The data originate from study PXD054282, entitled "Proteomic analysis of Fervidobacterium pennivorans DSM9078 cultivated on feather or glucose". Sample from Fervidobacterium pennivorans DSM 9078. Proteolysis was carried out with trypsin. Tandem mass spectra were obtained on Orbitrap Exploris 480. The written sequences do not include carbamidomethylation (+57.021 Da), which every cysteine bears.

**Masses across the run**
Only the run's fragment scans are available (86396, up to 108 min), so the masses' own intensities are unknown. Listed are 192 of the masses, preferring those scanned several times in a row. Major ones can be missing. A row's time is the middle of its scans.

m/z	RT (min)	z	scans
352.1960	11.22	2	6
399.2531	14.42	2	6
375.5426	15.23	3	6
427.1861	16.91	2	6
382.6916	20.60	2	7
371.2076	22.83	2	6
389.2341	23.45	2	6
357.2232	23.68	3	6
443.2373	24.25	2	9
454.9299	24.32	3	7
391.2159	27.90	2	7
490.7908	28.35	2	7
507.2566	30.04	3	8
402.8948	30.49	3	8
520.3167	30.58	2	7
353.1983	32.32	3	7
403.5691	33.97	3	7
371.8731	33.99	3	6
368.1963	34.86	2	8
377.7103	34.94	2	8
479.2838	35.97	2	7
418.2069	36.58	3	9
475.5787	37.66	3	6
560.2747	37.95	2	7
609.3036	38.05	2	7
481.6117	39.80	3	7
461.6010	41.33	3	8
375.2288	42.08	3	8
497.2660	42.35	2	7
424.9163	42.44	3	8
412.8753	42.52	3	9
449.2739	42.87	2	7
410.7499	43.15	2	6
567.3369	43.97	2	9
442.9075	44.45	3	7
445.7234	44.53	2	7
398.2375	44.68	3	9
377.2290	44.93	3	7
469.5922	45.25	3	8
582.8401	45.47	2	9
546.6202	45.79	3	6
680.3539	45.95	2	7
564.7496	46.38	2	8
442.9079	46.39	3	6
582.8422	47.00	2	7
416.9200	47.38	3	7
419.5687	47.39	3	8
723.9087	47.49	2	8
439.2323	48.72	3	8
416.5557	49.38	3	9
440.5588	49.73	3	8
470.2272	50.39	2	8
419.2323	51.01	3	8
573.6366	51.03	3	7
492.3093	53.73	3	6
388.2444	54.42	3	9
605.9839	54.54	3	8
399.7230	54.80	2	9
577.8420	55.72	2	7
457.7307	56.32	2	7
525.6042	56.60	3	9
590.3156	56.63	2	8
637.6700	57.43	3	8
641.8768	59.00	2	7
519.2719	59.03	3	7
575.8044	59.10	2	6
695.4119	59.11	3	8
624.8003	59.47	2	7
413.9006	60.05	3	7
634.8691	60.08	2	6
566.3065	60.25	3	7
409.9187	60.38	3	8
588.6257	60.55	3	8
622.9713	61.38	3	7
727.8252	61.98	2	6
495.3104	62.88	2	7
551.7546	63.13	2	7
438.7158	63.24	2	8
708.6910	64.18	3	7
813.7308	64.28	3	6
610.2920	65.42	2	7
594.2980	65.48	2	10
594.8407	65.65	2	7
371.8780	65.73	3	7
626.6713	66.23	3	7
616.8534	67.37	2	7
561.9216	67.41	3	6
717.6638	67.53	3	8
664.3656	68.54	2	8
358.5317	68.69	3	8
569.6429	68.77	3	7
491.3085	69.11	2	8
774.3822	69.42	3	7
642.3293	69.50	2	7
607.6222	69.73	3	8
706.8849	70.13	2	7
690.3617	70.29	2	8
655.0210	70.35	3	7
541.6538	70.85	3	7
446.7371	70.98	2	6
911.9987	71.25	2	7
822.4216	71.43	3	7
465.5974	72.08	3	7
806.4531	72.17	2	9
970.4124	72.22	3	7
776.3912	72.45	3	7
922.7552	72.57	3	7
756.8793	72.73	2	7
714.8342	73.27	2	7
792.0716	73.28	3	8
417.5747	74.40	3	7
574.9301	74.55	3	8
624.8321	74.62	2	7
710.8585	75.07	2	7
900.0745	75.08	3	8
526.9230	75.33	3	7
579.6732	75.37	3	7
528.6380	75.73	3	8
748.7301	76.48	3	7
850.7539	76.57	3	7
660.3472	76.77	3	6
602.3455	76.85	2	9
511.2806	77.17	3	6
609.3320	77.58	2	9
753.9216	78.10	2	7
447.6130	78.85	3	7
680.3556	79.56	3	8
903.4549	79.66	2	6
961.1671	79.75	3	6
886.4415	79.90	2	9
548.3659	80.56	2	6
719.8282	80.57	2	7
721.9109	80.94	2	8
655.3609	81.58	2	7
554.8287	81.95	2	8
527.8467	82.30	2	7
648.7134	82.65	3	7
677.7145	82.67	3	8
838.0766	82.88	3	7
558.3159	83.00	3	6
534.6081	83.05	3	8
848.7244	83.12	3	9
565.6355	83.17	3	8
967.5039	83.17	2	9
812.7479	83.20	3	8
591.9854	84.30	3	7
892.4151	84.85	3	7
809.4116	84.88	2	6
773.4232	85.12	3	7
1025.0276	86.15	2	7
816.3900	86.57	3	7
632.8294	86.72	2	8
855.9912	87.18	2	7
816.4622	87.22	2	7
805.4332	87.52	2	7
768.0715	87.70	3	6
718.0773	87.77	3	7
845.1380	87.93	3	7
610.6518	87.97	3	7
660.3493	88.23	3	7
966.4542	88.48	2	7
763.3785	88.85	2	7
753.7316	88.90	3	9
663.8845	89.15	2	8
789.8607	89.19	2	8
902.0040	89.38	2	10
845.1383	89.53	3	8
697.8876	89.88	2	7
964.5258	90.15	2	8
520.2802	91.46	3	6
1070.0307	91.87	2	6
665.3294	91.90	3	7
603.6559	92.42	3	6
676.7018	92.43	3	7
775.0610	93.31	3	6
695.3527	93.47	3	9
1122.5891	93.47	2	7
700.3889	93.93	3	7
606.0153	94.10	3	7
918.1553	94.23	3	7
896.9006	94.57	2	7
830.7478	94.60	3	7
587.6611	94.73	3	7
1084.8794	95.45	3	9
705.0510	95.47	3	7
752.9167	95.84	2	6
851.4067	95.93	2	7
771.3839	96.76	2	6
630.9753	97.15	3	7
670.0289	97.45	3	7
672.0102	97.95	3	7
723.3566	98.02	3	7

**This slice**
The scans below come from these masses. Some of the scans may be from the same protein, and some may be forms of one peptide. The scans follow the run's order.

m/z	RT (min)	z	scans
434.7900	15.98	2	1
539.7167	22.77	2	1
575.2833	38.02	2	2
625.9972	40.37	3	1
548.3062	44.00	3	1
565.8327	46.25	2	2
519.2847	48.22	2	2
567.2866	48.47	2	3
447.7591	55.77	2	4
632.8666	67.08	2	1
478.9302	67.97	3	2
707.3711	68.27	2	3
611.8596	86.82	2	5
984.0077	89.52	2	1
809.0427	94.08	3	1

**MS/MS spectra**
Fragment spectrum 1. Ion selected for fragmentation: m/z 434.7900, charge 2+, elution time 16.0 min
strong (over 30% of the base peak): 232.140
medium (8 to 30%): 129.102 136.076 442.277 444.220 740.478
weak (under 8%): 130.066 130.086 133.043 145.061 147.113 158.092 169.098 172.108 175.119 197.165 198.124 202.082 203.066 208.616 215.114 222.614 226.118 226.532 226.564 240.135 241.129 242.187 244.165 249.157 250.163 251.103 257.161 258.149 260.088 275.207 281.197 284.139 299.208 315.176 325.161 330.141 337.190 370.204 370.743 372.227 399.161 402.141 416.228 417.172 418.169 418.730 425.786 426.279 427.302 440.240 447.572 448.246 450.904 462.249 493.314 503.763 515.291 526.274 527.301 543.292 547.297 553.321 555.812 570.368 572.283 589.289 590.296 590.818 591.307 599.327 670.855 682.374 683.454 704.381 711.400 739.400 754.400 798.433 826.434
Interpretation: KGLKPLGR
Match confidence: 99%
Lower-ranked matches: none found
Protein: Acetyl-CoA acetyltransferase (Ferpe_0219, H9UA27)
Identified fragments: [(158.092, "y1-17"), (169.098, "b2-17"), (175.119, "y1"), (215.114, "y2-17"), (232.140, "y2"), (242.187, "int LK"), (281.197, "b3-18"), (299.208, "b3"), (370.743, "y7^2+"), (425.786, "precursor-18^2+"), (426.279, "precursor-17^2+"), (427.302, "b4"), (442.277, "y4"), (570.368, "y5"), (683.454, "y6"), (740.478, "y7")]

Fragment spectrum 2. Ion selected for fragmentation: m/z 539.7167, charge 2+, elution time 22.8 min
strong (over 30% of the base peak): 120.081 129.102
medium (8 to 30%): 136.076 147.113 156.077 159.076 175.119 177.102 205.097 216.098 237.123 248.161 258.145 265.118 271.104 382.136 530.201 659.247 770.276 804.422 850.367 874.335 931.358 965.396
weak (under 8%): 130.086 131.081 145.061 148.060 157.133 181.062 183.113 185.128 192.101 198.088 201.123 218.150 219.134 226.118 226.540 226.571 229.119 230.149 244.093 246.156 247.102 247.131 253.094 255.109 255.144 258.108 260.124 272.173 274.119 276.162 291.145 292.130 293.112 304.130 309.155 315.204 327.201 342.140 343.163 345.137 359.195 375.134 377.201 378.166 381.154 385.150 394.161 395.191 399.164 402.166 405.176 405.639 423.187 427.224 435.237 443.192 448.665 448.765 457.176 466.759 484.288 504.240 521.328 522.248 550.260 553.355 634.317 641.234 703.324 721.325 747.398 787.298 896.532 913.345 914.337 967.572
Interpretation: FGSQEMQDH
Match confidence: 99%
Lower-ranked matches: none found
Protein: Acetyl-CoA acetyltransferase (Ferpe_0219, H9UA27)
Identified fragments: [(120.081, "Imm-F"), (145.061, "int GS"), (156.077, "y1"), (177.102, "a2"), (198.088, "int SQ-18"), (205.097, "b2"), (216.098, "int SQ"), (244.093, "int QD"), (253.094, "y2-18"), (258.108, "int QE"), (271.104, "y2"), (274.119, "b3-18"), (292.130, "b3"), (375.134, "int MQD"), (381.154, "y3-18"), (382.136, "y3-17"), (385.150, "y6-18^2+"), (399.164, "y3"), (457.176, "y8-18^2+"), (530.201, "y4"), (641.234, "y5-18"), (659.247, "y5"), (770.276, "y6-17"), (787.298, "y6"), (874.335, "y7"), (913.345, "y8-18"), (914.337, "y8-17"), (931.358, "y8")]

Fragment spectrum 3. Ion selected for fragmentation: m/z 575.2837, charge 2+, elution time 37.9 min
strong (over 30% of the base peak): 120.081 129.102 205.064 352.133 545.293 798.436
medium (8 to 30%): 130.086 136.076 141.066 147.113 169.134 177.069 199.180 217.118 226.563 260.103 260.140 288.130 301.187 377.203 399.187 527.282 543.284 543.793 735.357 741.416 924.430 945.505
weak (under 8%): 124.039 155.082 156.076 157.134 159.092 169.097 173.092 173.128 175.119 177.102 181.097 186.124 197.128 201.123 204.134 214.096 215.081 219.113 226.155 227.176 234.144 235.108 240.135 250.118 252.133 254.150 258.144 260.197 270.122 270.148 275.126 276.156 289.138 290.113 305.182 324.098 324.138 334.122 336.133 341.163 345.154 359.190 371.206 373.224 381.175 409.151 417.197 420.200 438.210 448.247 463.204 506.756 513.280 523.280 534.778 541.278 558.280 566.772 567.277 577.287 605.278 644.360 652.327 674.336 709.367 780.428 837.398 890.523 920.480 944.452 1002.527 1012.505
Interpretation: M(+15.99)GFGPVPATEK
Match confidence: 99%
Lower-ranked matches: none found
Protein: Acetyl-CoA acetyltransferase (Ferpe_0219, H9UA27)
Identified fragments: [(120.081, "Imm-F"), (129.102, "y1-18"), (130.086, "y1-17"), (141.066, "b2-64"), (147.113, "y1"), (155.082, "int GP"), (169.097, "int PA"), (169.134, "int PV-28"), (173.092, "int AT"), (177.069, "a2"), (197.128, "int PV"), (205.064, "b2"), (254.150, "int GPV"), (258.144, "y2-18"), (276.156, "y2"), (324.138, "a3"), (334.122, "b3-18"), (345.154, "b4-64"), (352.133, "b3"), (359.190, "y3-18"), (371.206, "y7^2+"), (377.203, "y3"), (399.187, "int PATE"), (409.151, "b4"), (527.282, "y5-18"), (541.278, "b6-64"), (543.284, "precursor-64^2+"), (545.293, "y5"), (566.772, "precursor-17^2+"), (567.277, "precursor-17^2+ M+1"), (605.278, "b6"), (644.360, "y6"), (709.367, "b8-64"), (741.416, "y7"), (780.428, "y8-18"), (798.436, "y8"), (945.505, "y9"), (1002.527, "y10")]

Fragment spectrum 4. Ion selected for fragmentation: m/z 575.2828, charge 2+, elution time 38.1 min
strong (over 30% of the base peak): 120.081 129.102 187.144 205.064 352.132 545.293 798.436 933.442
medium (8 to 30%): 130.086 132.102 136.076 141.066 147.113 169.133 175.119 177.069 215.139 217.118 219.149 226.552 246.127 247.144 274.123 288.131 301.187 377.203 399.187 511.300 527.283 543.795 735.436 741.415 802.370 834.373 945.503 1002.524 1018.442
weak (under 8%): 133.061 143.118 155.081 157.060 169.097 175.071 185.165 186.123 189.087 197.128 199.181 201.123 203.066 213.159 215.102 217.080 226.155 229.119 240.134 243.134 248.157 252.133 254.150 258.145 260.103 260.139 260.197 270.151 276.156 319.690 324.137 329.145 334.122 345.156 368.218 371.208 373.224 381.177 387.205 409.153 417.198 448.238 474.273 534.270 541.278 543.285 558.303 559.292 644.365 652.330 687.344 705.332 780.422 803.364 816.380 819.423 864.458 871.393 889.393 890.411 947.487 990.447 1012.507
Same precursor as scan 3 and at about the same time. Recurring here: that scan's y3, y5, y6, y7, y7^2+, y8, y9 and y10.
Interpretation: M(+15.99)GFGPVPATEK
Match confidence: 99%
Lower-ranked matches: none found
Protein: Acetyl-CoA acetyltransferase (Ferpe_0219, H9UA27)
Identified fragments: [(120.081, "Imm-F"), (129.102, "y1-18"), (130.086, "y1-17"), (141.066, "b2-64"), (147.113, "y1"), (177.069, "a2"), (205.064, "b2"), (254.150, "int GPV"), (258.145, "y2-18"), (276.156, "y2"), (324.137, "a3"), (334.122, "b3-18"), (345.156, "b4-64"), (352.132, "b3"), (371.208, "y7^2+"), (377.203, "y3"), (399.187, "int PATE"), (409.153, "b4"), (448.238, "y4"), (527.283, "y5-18"), (541.278, "b6-64"), (543.285, "precursor-64^2+"), (545.293, "y5"), (644.365, "y6"), (741.415, "y7"), (780.422, "y8-18"), (798.436, "y8"), (945.503, "y9"), (1002.524, "y10")]

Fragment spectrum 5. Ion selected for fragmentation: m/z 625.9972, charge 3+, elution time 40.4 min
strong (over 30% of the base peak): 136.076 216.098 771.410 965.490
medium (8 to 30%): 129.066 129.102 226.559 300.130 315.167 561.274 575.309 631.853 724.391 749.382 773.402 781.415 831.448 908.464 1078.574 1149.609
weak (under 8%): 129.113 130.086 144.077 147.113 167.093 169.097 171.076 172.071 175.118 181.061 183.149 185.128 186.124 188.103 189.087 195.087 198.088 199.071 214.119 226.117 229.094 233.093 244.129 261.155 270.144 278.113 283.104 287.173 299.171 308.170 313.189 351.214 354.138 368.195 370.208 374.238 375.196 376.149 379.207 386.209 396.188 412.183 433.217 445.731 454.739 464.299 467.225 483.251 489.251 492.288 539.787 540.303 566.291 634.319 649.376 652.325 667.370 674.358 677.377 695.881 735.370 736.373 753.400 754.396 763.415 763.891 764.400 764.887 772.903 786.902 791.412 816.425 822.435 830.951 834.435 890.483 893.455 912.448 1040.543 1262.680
Interpretation: TNVNGGAIALGHPIGASGNR
Match confidence: 99%
Lower-ranked matches: none found
Protein: Acetyl-CoA acetyltransferase (Ferpe_0219, H9UA27)
Identified fragments: [(129.066, "int GA"), (129.113, "Imm-R"), (144.077, "int NG-28"), (167.093, "int GH-28"), (172.071, "int NG"), (175.118, "y1"), (185.128, "int AI"), (186.124, "int NV-28"), (188.103, "a2"), (195.087, "int GH"), (198.088, "b2-18"), (199.071, "b2-17"), (214.119, "int NV"), (216.098, "b2"), (229.094, "int NGG"), (287.173, "a3"), (299.171, "int GGAI"), (300.130, "int NGGA"), (308.170, "int LGH"), (313.189, "int GAIA"), (315.167, "b3"), (379.207, "int ALGH"), (386.209, "y8^2+"), (412.183, "b4-17"), (433.217, "y4"), (445.731, "y9-18^2+"), (454.739, "y9^2+"), (483.251, "y10^2+"), (539.787, "y11^2+"), (561.274, "y6"), (575.309, "y12^2+"), (631.853, "y13^2+"), (667.370, "y14^2+"), (674.358, "y7"), (695.881, "y15^2+"), (724.391, "y16^2+"), (753.400, "y8-18"), (771.410, "y8"), (772.903, "y17-17^2+"), (781.415, "y17^2+"), (822.435, "y18-17^2+"), (830.951, "y18^2+"), (831.448, "y18^2+ M+1"), (908.464, "y9"), (965.490, "y10"), (1078.574, "y11"), (1149.609, "y12")]

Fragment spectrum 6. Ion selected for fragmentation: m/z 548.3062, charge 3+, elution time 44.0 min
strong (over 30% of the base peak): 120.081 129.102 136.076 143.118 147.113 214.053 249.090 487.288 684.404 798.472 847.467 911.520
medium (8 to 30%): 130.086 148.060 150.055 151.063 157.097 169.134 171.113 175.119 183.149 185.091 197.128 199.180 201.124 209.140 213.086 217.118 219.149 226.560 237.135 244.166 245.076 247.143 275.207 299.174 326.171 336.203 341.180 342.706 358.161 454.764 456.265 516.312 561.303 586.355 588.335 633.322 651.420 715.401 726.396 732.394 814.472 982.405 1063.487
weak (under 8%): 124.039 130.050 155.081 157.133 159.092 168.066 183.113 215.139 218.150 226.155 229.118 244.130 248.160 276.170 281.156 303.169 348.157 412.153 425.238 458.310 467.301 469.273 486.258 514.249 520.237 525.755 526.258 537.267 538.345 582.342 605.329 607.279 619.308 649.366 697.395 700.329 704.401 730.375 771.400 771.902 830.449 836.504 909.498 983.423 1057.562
Interpretation: FKDEIVPVEVPDKK
Match confidence: 99%
Lower-ranked matches: none found
Protein: Acetyl-CoA acetyltransferase (Ferpe_0219, H9UA27)
Identified fragments: [(120.081, "Imm-F"), (129.102, "y1-18"), (130.086, "y1-17"), (147.113, "y1"), (275.207, "y2"), (276.170, "b2"), (326.171, "int PVE"), (341.180, "int PDK"), (358.161, "int DEI"), (425.238, "int VPVE"), (456.265, "y8^2+"), (469.273, "y4-18"), (486.258, "int KDEI"), (487.288, "y4"), (520.237, "b4"), (586.355, "y5"), (605.329, "a5"), (633.322, "b5"), (697.395, "y6-18"), (704.401, "a6"), (715.401, "y6"), (732.394, "b6"), (814.472, "y7"), (911.520, "y8"), (1057.562, "b9")]
Apparently also in the isolation window: FVVHVPEHYTSMAK, 3+, precursor 548.94. Ions: y2 218.150, b2 247.143, y5 537.267, b5 582.342, y6 700.329, y9 1063.487

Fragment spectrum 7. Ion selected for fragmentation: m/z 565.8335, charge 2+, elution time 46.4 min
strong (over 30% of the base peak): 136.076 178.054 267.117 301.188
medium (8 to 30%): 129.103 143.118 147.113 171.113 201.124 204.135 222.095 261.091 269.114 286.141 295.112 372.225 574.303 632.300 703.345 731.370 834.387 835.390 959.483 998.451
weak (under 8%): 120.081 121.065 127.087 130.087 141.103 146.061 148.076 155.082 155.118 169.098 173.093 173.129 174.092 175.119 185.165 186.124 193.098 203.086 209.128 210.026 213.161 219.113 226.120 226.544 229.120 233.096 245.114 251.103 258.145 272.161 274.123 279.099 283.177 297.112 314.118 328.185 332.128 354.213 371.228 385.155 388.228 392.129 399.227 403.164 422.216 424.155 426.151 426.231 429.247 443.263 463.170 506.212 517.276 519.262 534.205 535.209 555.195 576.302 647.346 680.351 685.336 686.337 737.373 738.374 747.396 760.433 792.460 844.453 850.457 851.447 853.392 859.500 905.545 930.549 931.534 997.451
Interpretation: SLAVIKGWEK
Match confidence: 65%
Lower-ranked matches: something unlisted 35%
Protein: Acetyl-CoA acetyltransferase (Ferpe_0219, H9UA27), if the peptide is right
Identified fragments: [(129.103, "y1-18"), (130.087, "y1-17"), (147.113, "y1"), (173.129, "a2"), (201.124, "b2"), (258.145, "y2-18"), (272.161, "b3"), (371.228, "b4"), (519.262, "y4"), (647.346, "y5"), (760.433, "y6"), (859.500, "y7"), (930.549, "y8")]

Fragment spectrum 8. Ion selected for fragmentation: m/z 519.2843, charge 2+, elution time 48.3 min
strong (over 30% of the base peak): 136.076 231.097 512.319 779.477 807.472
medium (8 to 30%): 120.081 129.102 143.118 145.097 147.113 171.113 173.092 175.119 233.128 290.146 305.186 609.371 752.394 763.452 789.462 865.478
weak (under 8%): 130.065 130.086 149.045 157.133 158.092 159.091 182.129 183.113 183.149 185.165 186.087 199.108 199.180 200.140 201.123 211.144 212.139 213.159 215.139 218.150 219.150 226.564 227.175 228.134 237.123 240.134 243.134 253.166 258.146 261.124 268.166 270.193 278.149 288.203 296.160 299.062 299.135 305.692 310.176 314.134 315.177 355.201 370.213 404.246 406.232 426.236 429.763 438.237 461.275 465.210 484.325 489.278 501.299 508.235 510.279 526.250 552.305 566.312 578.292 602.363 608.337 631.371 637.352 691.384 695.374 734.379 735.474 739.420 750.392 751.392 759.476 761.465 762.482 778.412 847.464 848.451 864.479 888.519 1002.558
Interpretation: TAIGSFGGSLK
Match confidence: 99%
Lower-ranked matches: none found
Protein: Acetyl-CoA acetyltransferase (Ferpe_0219, H9UA27)
Identified fragments: [(120.081, "Imm-F"), (129.102, "y1-18"), (130.086, "y1-17"), (145.097, "a2"), (147.113, "y1"), (173.092, "b2"), (268.166, "b3-18"), (296.160, "y6-17^2+"), (404.246, "y4"), (461.275, "y5"), (510.279, "precursor-18^2+"), (608.337, "y6"), (695.374, "y7"), (734.379, "y8-18"), (752.394, "y8"), (847.464, "y9-18"), (848.451, "y9-17"), (865.478, "y9")]
Apparently also in the isolation window: YPSLLGM(+15.99)NK, 2+, precursor 519.77. Ions: b2 261.124, y4 465.210, y5 578.292, y6 691.384, y7 778.412

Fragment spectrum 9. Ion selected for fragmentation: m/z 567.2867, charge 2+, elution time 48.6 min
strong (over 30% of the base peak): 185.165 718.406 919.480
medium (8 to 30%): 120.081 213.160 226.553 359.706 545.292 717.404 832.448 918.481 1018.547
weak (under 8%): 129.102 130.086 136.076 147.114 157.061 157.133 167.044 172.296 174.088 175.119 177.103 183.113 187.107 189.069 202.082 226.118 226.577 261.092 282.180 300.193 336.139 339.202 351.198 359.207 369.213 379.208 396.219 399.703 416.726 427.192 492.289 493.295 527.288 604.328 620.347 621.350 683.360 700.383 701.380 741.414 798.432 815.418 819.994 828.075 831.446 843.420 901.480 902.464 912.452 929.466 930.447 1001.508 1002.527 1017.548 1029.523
Compared with scan 4, this peptide measures about 15.99 Da lighter. The peaks in common include that scan's y1, y5, y7, y8 and y10. Shifted by that mass: that scan's b2 to 189.069, b3 to 336.139.
Interpretation: MGFGPVPATEK
Match confidence: 90%
Lower-ranked matches: none found
Protein: Acetyl-CoA acetyltransferase (Ferpe_0219, H9UA27)
Identified fragments: [(120.081, "Imm-F"), (129.102, "y1-18"), (130.086, "y1-17"), (147.114, "y1"), (189.069, "b2"), (336.139, "b3"), (527.288, "y5-18"), (545.292, "y5"), (741.414, "y7"), (798.432, "y8"), (1002.527, "y10")]
Apparently also in the isolation window: IVSNPQLGFR, 2+, precursor 565.82. Ions: y1 175.119, b2 213.160, b3 300.193, y3 379.208, y4 492.289, y5 620.347, y6 717.404, y7 831.446, y8 918.481, y9 1017.548

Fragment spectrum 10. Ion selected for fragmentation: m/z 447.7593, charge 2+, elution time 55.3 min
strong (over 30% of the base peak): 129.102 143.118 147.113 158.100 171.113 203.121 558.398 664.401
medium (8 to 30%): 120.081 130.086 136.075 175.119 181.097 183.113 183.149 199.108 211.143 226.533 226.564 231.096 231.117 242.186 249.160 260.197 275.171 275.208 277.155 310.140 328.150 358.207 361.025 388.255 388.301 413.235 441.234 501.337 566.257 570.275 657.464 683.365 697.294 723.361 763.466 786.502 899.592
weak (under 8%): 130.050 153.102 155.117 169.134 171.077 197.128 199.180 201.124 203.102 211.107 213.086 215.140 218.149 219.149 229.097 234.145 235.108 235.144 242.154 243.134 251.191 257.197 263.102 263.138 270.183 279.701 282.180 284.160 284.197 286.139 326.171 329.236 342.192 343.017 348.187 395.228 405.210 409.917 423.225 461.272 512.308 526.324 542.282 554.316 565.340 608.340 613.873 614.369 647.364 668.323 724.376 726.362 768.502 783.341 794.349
Interpretation: MVYILGAK
Match confidence: 99%
Lower-ranked matches: none found
Protein: Acetyl-CoA acetyltransferase (Ferpe_0219, H9UA27)
Identified fragments: [(129.102, "y1-18"), (130.086, "y1-17"), (136.075, "Imm-Y"), (147.113, "y1"), (201.124, "y2-17"), (203.121, "a2"), (218.149, "y2"), (231.117, "b2"), (275.171, "y3"), (284.197, "int ILG"), (388.255, "y4"), (501.337, "y5"), (664.401, "y6"), (763.466, "y7")]
Apparently also in the isolation window: IPTEIEVGIIKK, 3+, precursor 447.28. Ions: b2 211.143, y2 275.208, b4 441.234, b5 554.316, y5 558.398, y6 657.464, y7 786.502, y8 899.592

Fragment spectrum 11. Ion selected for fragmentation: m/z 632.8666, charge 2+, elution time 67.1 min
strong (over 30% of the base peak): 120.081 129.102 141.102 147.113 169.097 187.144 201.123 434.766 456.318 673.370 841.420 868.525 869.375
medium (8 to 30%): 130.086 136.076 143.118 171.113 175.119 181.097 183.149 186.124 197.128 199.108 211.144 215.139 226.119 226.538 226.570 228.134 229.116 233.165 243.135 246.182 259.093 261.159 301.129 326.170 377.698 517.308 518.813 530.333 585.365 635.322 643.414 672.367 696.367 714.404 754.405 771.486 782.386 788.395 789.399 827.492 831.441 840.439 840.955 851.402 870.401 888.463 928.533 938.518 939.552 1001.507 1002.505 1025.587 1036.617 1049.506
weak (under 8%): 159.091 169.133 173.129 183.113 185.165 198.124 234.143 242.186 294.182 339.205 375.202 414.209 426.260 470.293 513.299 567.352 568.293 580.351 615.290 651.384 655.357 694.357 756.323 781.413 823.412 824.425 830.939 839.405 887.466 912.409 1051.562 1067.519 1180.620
Interpretation: DIPAPQLGAIAAK
Match confidence: 99%
Lower-ranked matches: none found
Protein: Acetyl-CoA acetyltransferase (Ferpe_0219, H9UA27)
Identified fragments: [(129.102, "y1-18"), (130.086, "y1-17"), (147.113, "y1"), (201.123, "a2"), (229.116, "b2"), (326.170, "b3"), (339.205, "int PQL"), (426.260, "y9-17^2+"), (434.766, "y9^2+"), (470.293, "y10^2+"), (513.299, "y6-17"), (518.813, "y11^2+"), (530.333, "y6"), (643.414, "y7"), (771.486, "y8"), (868.525, "y9"), (939.552, "y10"), (1036.617, "y11")]

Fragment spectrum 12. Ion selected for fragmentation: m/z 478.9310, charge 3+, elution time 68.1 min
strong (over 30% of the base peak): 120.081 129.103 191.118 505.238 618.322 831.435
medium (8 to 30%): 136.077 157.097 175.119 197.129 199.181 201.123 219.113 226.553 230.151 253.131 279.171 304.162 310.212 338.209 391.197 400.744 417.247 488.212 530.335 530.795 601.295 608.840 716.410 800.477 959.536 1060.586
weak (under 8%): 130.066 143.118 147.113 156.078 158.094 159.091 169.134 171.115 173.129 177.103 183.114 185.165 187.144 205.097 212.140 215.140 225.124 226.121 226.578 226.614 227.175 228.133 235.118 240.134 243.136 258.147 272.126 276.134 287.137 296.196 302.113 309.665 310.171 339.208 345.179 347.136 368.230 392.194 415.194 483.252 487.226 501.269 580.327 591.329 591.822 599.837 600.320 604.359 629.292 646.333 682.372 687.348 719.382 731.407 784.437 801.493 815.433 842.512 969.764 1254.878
Interpretation: AFGVTKDWILER
Match confidence: 99%
Lower-ranked matches: none found
Protein: Acetyl-CoA acetyltransferase (Ferpe_0219, H9UA27)
Identified fragments: [(120.081, "Imm-F"), (129.103, "int GV-28"), (157.097, "int GV"), (158.094, "y1-17"), (159.091, "Imm-W"), (173.129, "int VT-28"), (175.119, "y1"), (177.103, "int FG-28"), (183.114, "int VT-18"), (191.118, "a2"), (199.181, "int IL-28"), (201.123, "int VT"), (205.097, "int FG"), (212.140, "int TK-18"), (215.140, "int LE-28"), (219.113, "b2"), (225.124, "int LE-18"), (227.175, "int IL"), (230.151, "int TK"), (240.134, "int GVT-18"), (243.136, "int LE"), (258.147, "int GVT"), (276.134, "b3"), (287.137, "y2-17"), (302.113, "int DW"), (304.162, "y2"), (345.179, "int TKD"), (417.247, "y3"), (530.335, "y4"), (530.795, "y8^2+"), (580.327, "y9^2+"), (599.837, "y10-18^2+"), (600.320, "y10-17^2+"), (608.840, "y10^2+"), (682.372, "y11^2+"), (716.410, "y5"), (719.382, "b7"), (831.435, "y6"), (959.536, "y7"), (1060.586, "y8")]

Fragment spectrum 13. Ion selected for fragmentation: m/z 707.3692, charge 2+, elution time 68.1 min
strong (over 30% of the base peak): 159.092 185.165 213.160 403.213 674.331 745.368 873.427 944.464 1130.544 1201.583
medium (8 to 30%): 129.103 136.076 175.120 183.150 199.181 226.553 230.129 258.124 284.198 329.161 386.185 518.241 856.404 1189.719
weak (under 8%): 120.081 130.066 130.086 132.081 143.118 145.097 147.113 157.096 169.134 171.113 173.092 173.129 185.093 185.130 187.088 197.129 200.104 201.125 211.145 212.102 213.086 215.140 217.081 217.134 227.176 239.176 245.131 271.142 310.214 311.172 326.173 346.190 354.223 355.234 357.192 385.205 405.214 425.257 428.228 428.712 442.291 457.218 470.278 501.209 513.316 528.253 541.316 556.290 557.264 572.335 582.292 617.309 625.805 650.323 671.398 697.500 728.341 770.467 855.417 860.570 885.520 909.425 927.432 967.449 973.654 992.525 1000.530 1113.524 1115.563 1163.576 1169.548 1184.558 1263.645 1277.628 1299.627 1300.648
Interpretation: IVAWAQAGVDPMR
Match confidence: 99%
Lower-ranked matches: none found
Protein: Acetyl-CoA acetyltransferase (Ferpe_0219, H9UA27)
Identified fragments: [(129.103, "int GV-28"), (143.118, "int VA-28"), (157.096, "int GV"), (159.092, "Imm-W"), (171.113, "int VA"), (175.120, "y1"), (185.093, "int DP-28"), (185.165, "a2"), (200.104, "int AQ"), (213.086, "int DP"), (213.160, "b2"), (230.129, "int AW-28"), (258.124, "int AW"), (271.142, "int AQA"), (284.198, "b3"), (329.161, "int AWA"), (357.192, "int VAW"), (385.205, "y3-18"), (386.185, "y3-17"), (403.213, "y3"), (428.228, "int VAWA"), (457.218, "int AWAQ"), (470.278, "b4"), (501.209, "y4-17"), (513.316, "a5"), (518.241, "y4"), (541.316, "b5"), (557.264, "y10-17^2+"), (617.309, "y5"), (674.331, "y6"), (728.341, "y7-17"), (745.368, "y7"), (855.417, "y8-18"), (856.404, "y8-17"), (873.427, "y8"), (927.432, "y9-17"), (944.464, "y9"), (1113.524, "y10-17"), (1130.544, "y10"), (1184.558, "y11-17"), (1201.583, "y11"), (1300.648, "y12")]

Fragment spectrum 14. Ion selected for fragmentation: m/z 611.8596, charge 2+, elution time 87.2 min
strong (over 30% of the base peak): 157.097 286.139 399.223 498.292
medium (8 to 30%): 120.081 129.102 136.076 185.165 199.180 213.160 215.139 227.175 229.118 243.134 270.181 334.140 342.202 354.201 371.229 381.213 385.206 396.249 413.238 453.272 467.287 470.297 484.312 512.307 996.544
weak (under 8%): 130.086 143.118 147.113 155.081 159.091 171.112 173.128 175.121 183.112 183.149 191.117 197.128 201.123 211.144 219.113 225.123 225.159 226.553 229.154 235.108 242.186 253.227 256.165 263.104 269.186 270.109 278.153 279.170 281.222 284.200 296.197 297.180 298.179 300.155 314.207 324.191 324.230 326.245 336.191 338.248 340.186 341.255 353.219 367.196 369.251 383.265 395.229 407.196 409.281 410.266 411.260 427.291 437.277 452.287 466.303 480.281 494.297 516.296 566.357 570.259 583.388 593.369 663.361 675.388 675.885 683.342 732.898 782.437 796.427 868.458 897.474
Interpretation: IIVTLLYEMK
Match confidence: 90%
Lower-ranked matches: none found
Protein: Acetyl-CoA acetyltransferase (Ferpe_0219, H9UA27)
Identified fragments: [(129.102, "y1-18"), (130.086, "y1-17"), (136.076, "Imm-Y"), (147.113, "y1"), (199.180, "a2"), (227.175, "b2"), (278.153, "y2"), (326.245, "b3"), (407.196, "y3"), (409.281, "b4-18"), (427.291, "b4"), (570.259, "y4"), (683.342, "y5"), (796.427, "y6"), (897.474, "y7"), (996.544, "y8")]

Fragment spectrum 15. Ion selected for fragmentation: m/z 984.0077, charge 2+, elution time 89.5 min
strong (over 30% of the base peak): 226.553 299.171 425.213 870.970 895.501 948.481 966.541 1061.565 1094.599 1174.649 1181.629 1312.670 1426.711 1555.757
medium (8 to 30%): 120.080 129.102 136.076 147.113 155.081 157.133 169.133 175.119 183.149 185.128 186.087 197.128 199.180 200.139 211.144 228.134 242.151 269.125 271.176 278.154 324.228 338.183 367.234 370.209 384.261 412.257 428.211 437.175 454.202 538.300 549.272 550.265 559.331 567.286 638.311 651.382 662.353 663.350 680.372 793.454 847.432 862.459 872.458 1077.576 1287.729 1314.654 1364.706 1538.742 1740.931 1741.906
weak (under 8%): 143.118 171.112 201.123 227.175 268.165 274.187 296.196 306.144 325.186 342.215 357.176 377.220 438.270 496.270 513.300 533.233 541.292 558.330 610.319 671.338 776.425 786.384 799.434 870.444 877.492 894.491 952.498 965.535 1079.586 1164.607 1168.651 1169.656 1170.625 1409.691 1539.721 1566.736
Interpretation: LAGGIENMSQAPFLISYR
Match confidence: 50%
Lower-ranked matches: LAGGIENMSQAPFLLSYR 50%
Protein: Acetyl-CoA acetyltransferase (Ferpe_0219, H9UA27)
Identified fragments, taking the likeliest candidate: [(120.080, "Imm-F"), (136.076, "Imm-Y"), (143.118, "int GI-28"), (157.133, "a2"), (171.112, "int GI"), (175.119, "y1"), (185.128, "b2"), (186.087, "int AGG"), (199.180, "int LI-28"), (201.123, "int IS"), (227.175, "int LI"), (228.134, "int GGI"), (242.151, "b3"), (271.176, "a4"), (299.171, "b4"), (338.183, "y2"), (357.176, "int IEN"), (384.261, "a5"), (412.257, "b5"), (425.213, "y3"), (513.300, "a6"), (538.300, "y4"), (541.292, "b6"), (558.330, "int PFLIS"), (638.311, "b7-17"), (651.382, "y5"), (786.384, "b8"), (877.492, "y7-18"), (895.501, "y7"), (966.541, "y8"), (1077.576, "y9-17"), (1094.599, "y9"), (1164.607, "y10-17"), (1181.629, "y10"), (1312.670, "y11"), (1409.691, "y12-17"), (1426.711, "y12"), (1538.742, "y13-17"), (1555.757, "y13")]

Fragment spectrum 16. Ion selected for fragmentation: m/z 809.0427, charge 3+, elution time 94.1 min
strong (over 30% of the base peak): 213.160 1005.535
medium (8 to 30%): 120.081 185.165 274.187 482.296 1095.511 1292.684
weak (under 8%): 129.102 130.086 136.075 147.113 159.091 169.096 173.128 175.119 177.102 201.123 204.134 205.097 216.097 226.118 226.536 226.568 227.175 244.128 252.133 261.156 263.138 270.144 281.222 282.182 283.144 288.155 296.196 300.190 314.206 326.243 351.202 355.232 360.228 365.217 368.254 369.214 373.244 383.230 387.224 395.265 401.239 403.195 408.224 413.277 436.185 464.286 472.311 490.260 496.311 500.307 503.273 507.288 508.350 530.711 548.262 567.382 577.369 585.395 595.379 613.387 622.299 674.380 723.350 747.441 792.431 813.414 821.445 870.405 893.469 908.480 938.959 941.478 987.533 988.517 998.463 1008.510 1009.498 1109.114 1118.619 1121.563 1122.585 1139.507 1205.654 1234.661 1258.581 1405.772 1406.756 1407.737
Interpretation: FGSQEMQDHMILDGLTDVFNK
Match confidence: 90%
Lower-ranked matches: none found
Protein: Acetyl-CoA acetyltransferase (Ferpe_0219, H9UA27)
Identified fragments: [(120.081, "Imm-F"), (129.102, "y1-18"), (130.086, "y1-17"), (147.113, "y1"), (177.102, "a2"), (205.097, "b2"), (244.128, "y2-17"), (261.156, "y2"), (408.224, "y3"), (490.260, "y4-17"), (507.288, "y4"), (530.711, "b9^2+"), (893.469, "y8"), (938.959, "y16^2+"), (1008.510, "y9"), (1121.563, "y10"), (1139.507, "y20^2+"), (1234.661, "y11")]

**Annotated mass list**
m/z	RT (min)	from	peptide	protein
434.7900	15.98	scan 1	KGLKPLGR	Acetyl-CoA acetyltransferase (H9UA27)
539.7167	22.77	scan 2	FGSQEMQDH	Acetyl-CoA acetyltransferase (H9UA27)
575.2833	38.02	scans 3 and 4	M(+15.99)GFGPVPATEK	Acetyl-CoA acetyltransferase (H9UA27)
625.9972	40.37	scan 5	TNVNGGAIALGHPIGASGNR	Acetyl-CoA acetyltransferase (H9UA27)
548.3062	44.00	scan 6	FKDEIVPVEVPDKK	Acetyl-CoA acetyltransferase (H9UA27)
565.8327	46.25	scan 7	SLAVIKGWEK (uncertain)	Acetyl-CoA acetyltransferase (H9UA27), if the peptide is right
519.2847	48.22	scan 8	TAIGSFGGSLK	Acetyl-CoA acetyltransferase (H9UA27)
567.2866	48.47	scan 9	MGFGPVPATEK	Acetyl-CoA acetyltransferase (H9UA27)
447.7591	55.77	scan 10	MVYILGAK	Acetyl-CoA acetyltransferase (H9UA27)
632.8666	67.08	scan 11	DIPAPQLGAIAAK	Acetyl-CoA acetyltransferase (H9UA27)
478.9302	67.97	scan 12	AFGVTKDWILER	Acetyl-CoA acetyltransferase (H9UA27)
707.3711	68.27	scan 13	IVAWAQAGVDPMR	Acetyl-CoA acetyltransferase (H9UA27)
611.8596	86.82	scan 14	IIVTLLYEMK	Acetyl-CoA acetyltransferase (H9UA27)
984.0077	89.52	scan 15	LAGGIENMSQAPFLISYR (I or L uncertain)	Acetyl-CoA acetyltransferase (H9UA27)
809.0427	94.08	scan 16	FGSQEMQDHMILDGLTDVFNK	Acetyl-CoA acetyltransferase (H9UA27)

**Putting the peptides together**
- Scans 1, 2, 3, 4, 5, 6, 8, 9, 10, 11, 12, 13, 14, 15 and 16: 13 peptides of Acetyl-CoA acetyltransferase (Ferpe_0219, H9UA27). These scans cover residues 1-8, 10-33, 109-126, 133-153, 194-207, 266-297 and 332-373 of its 400 residues. Scan 7 may belong here too.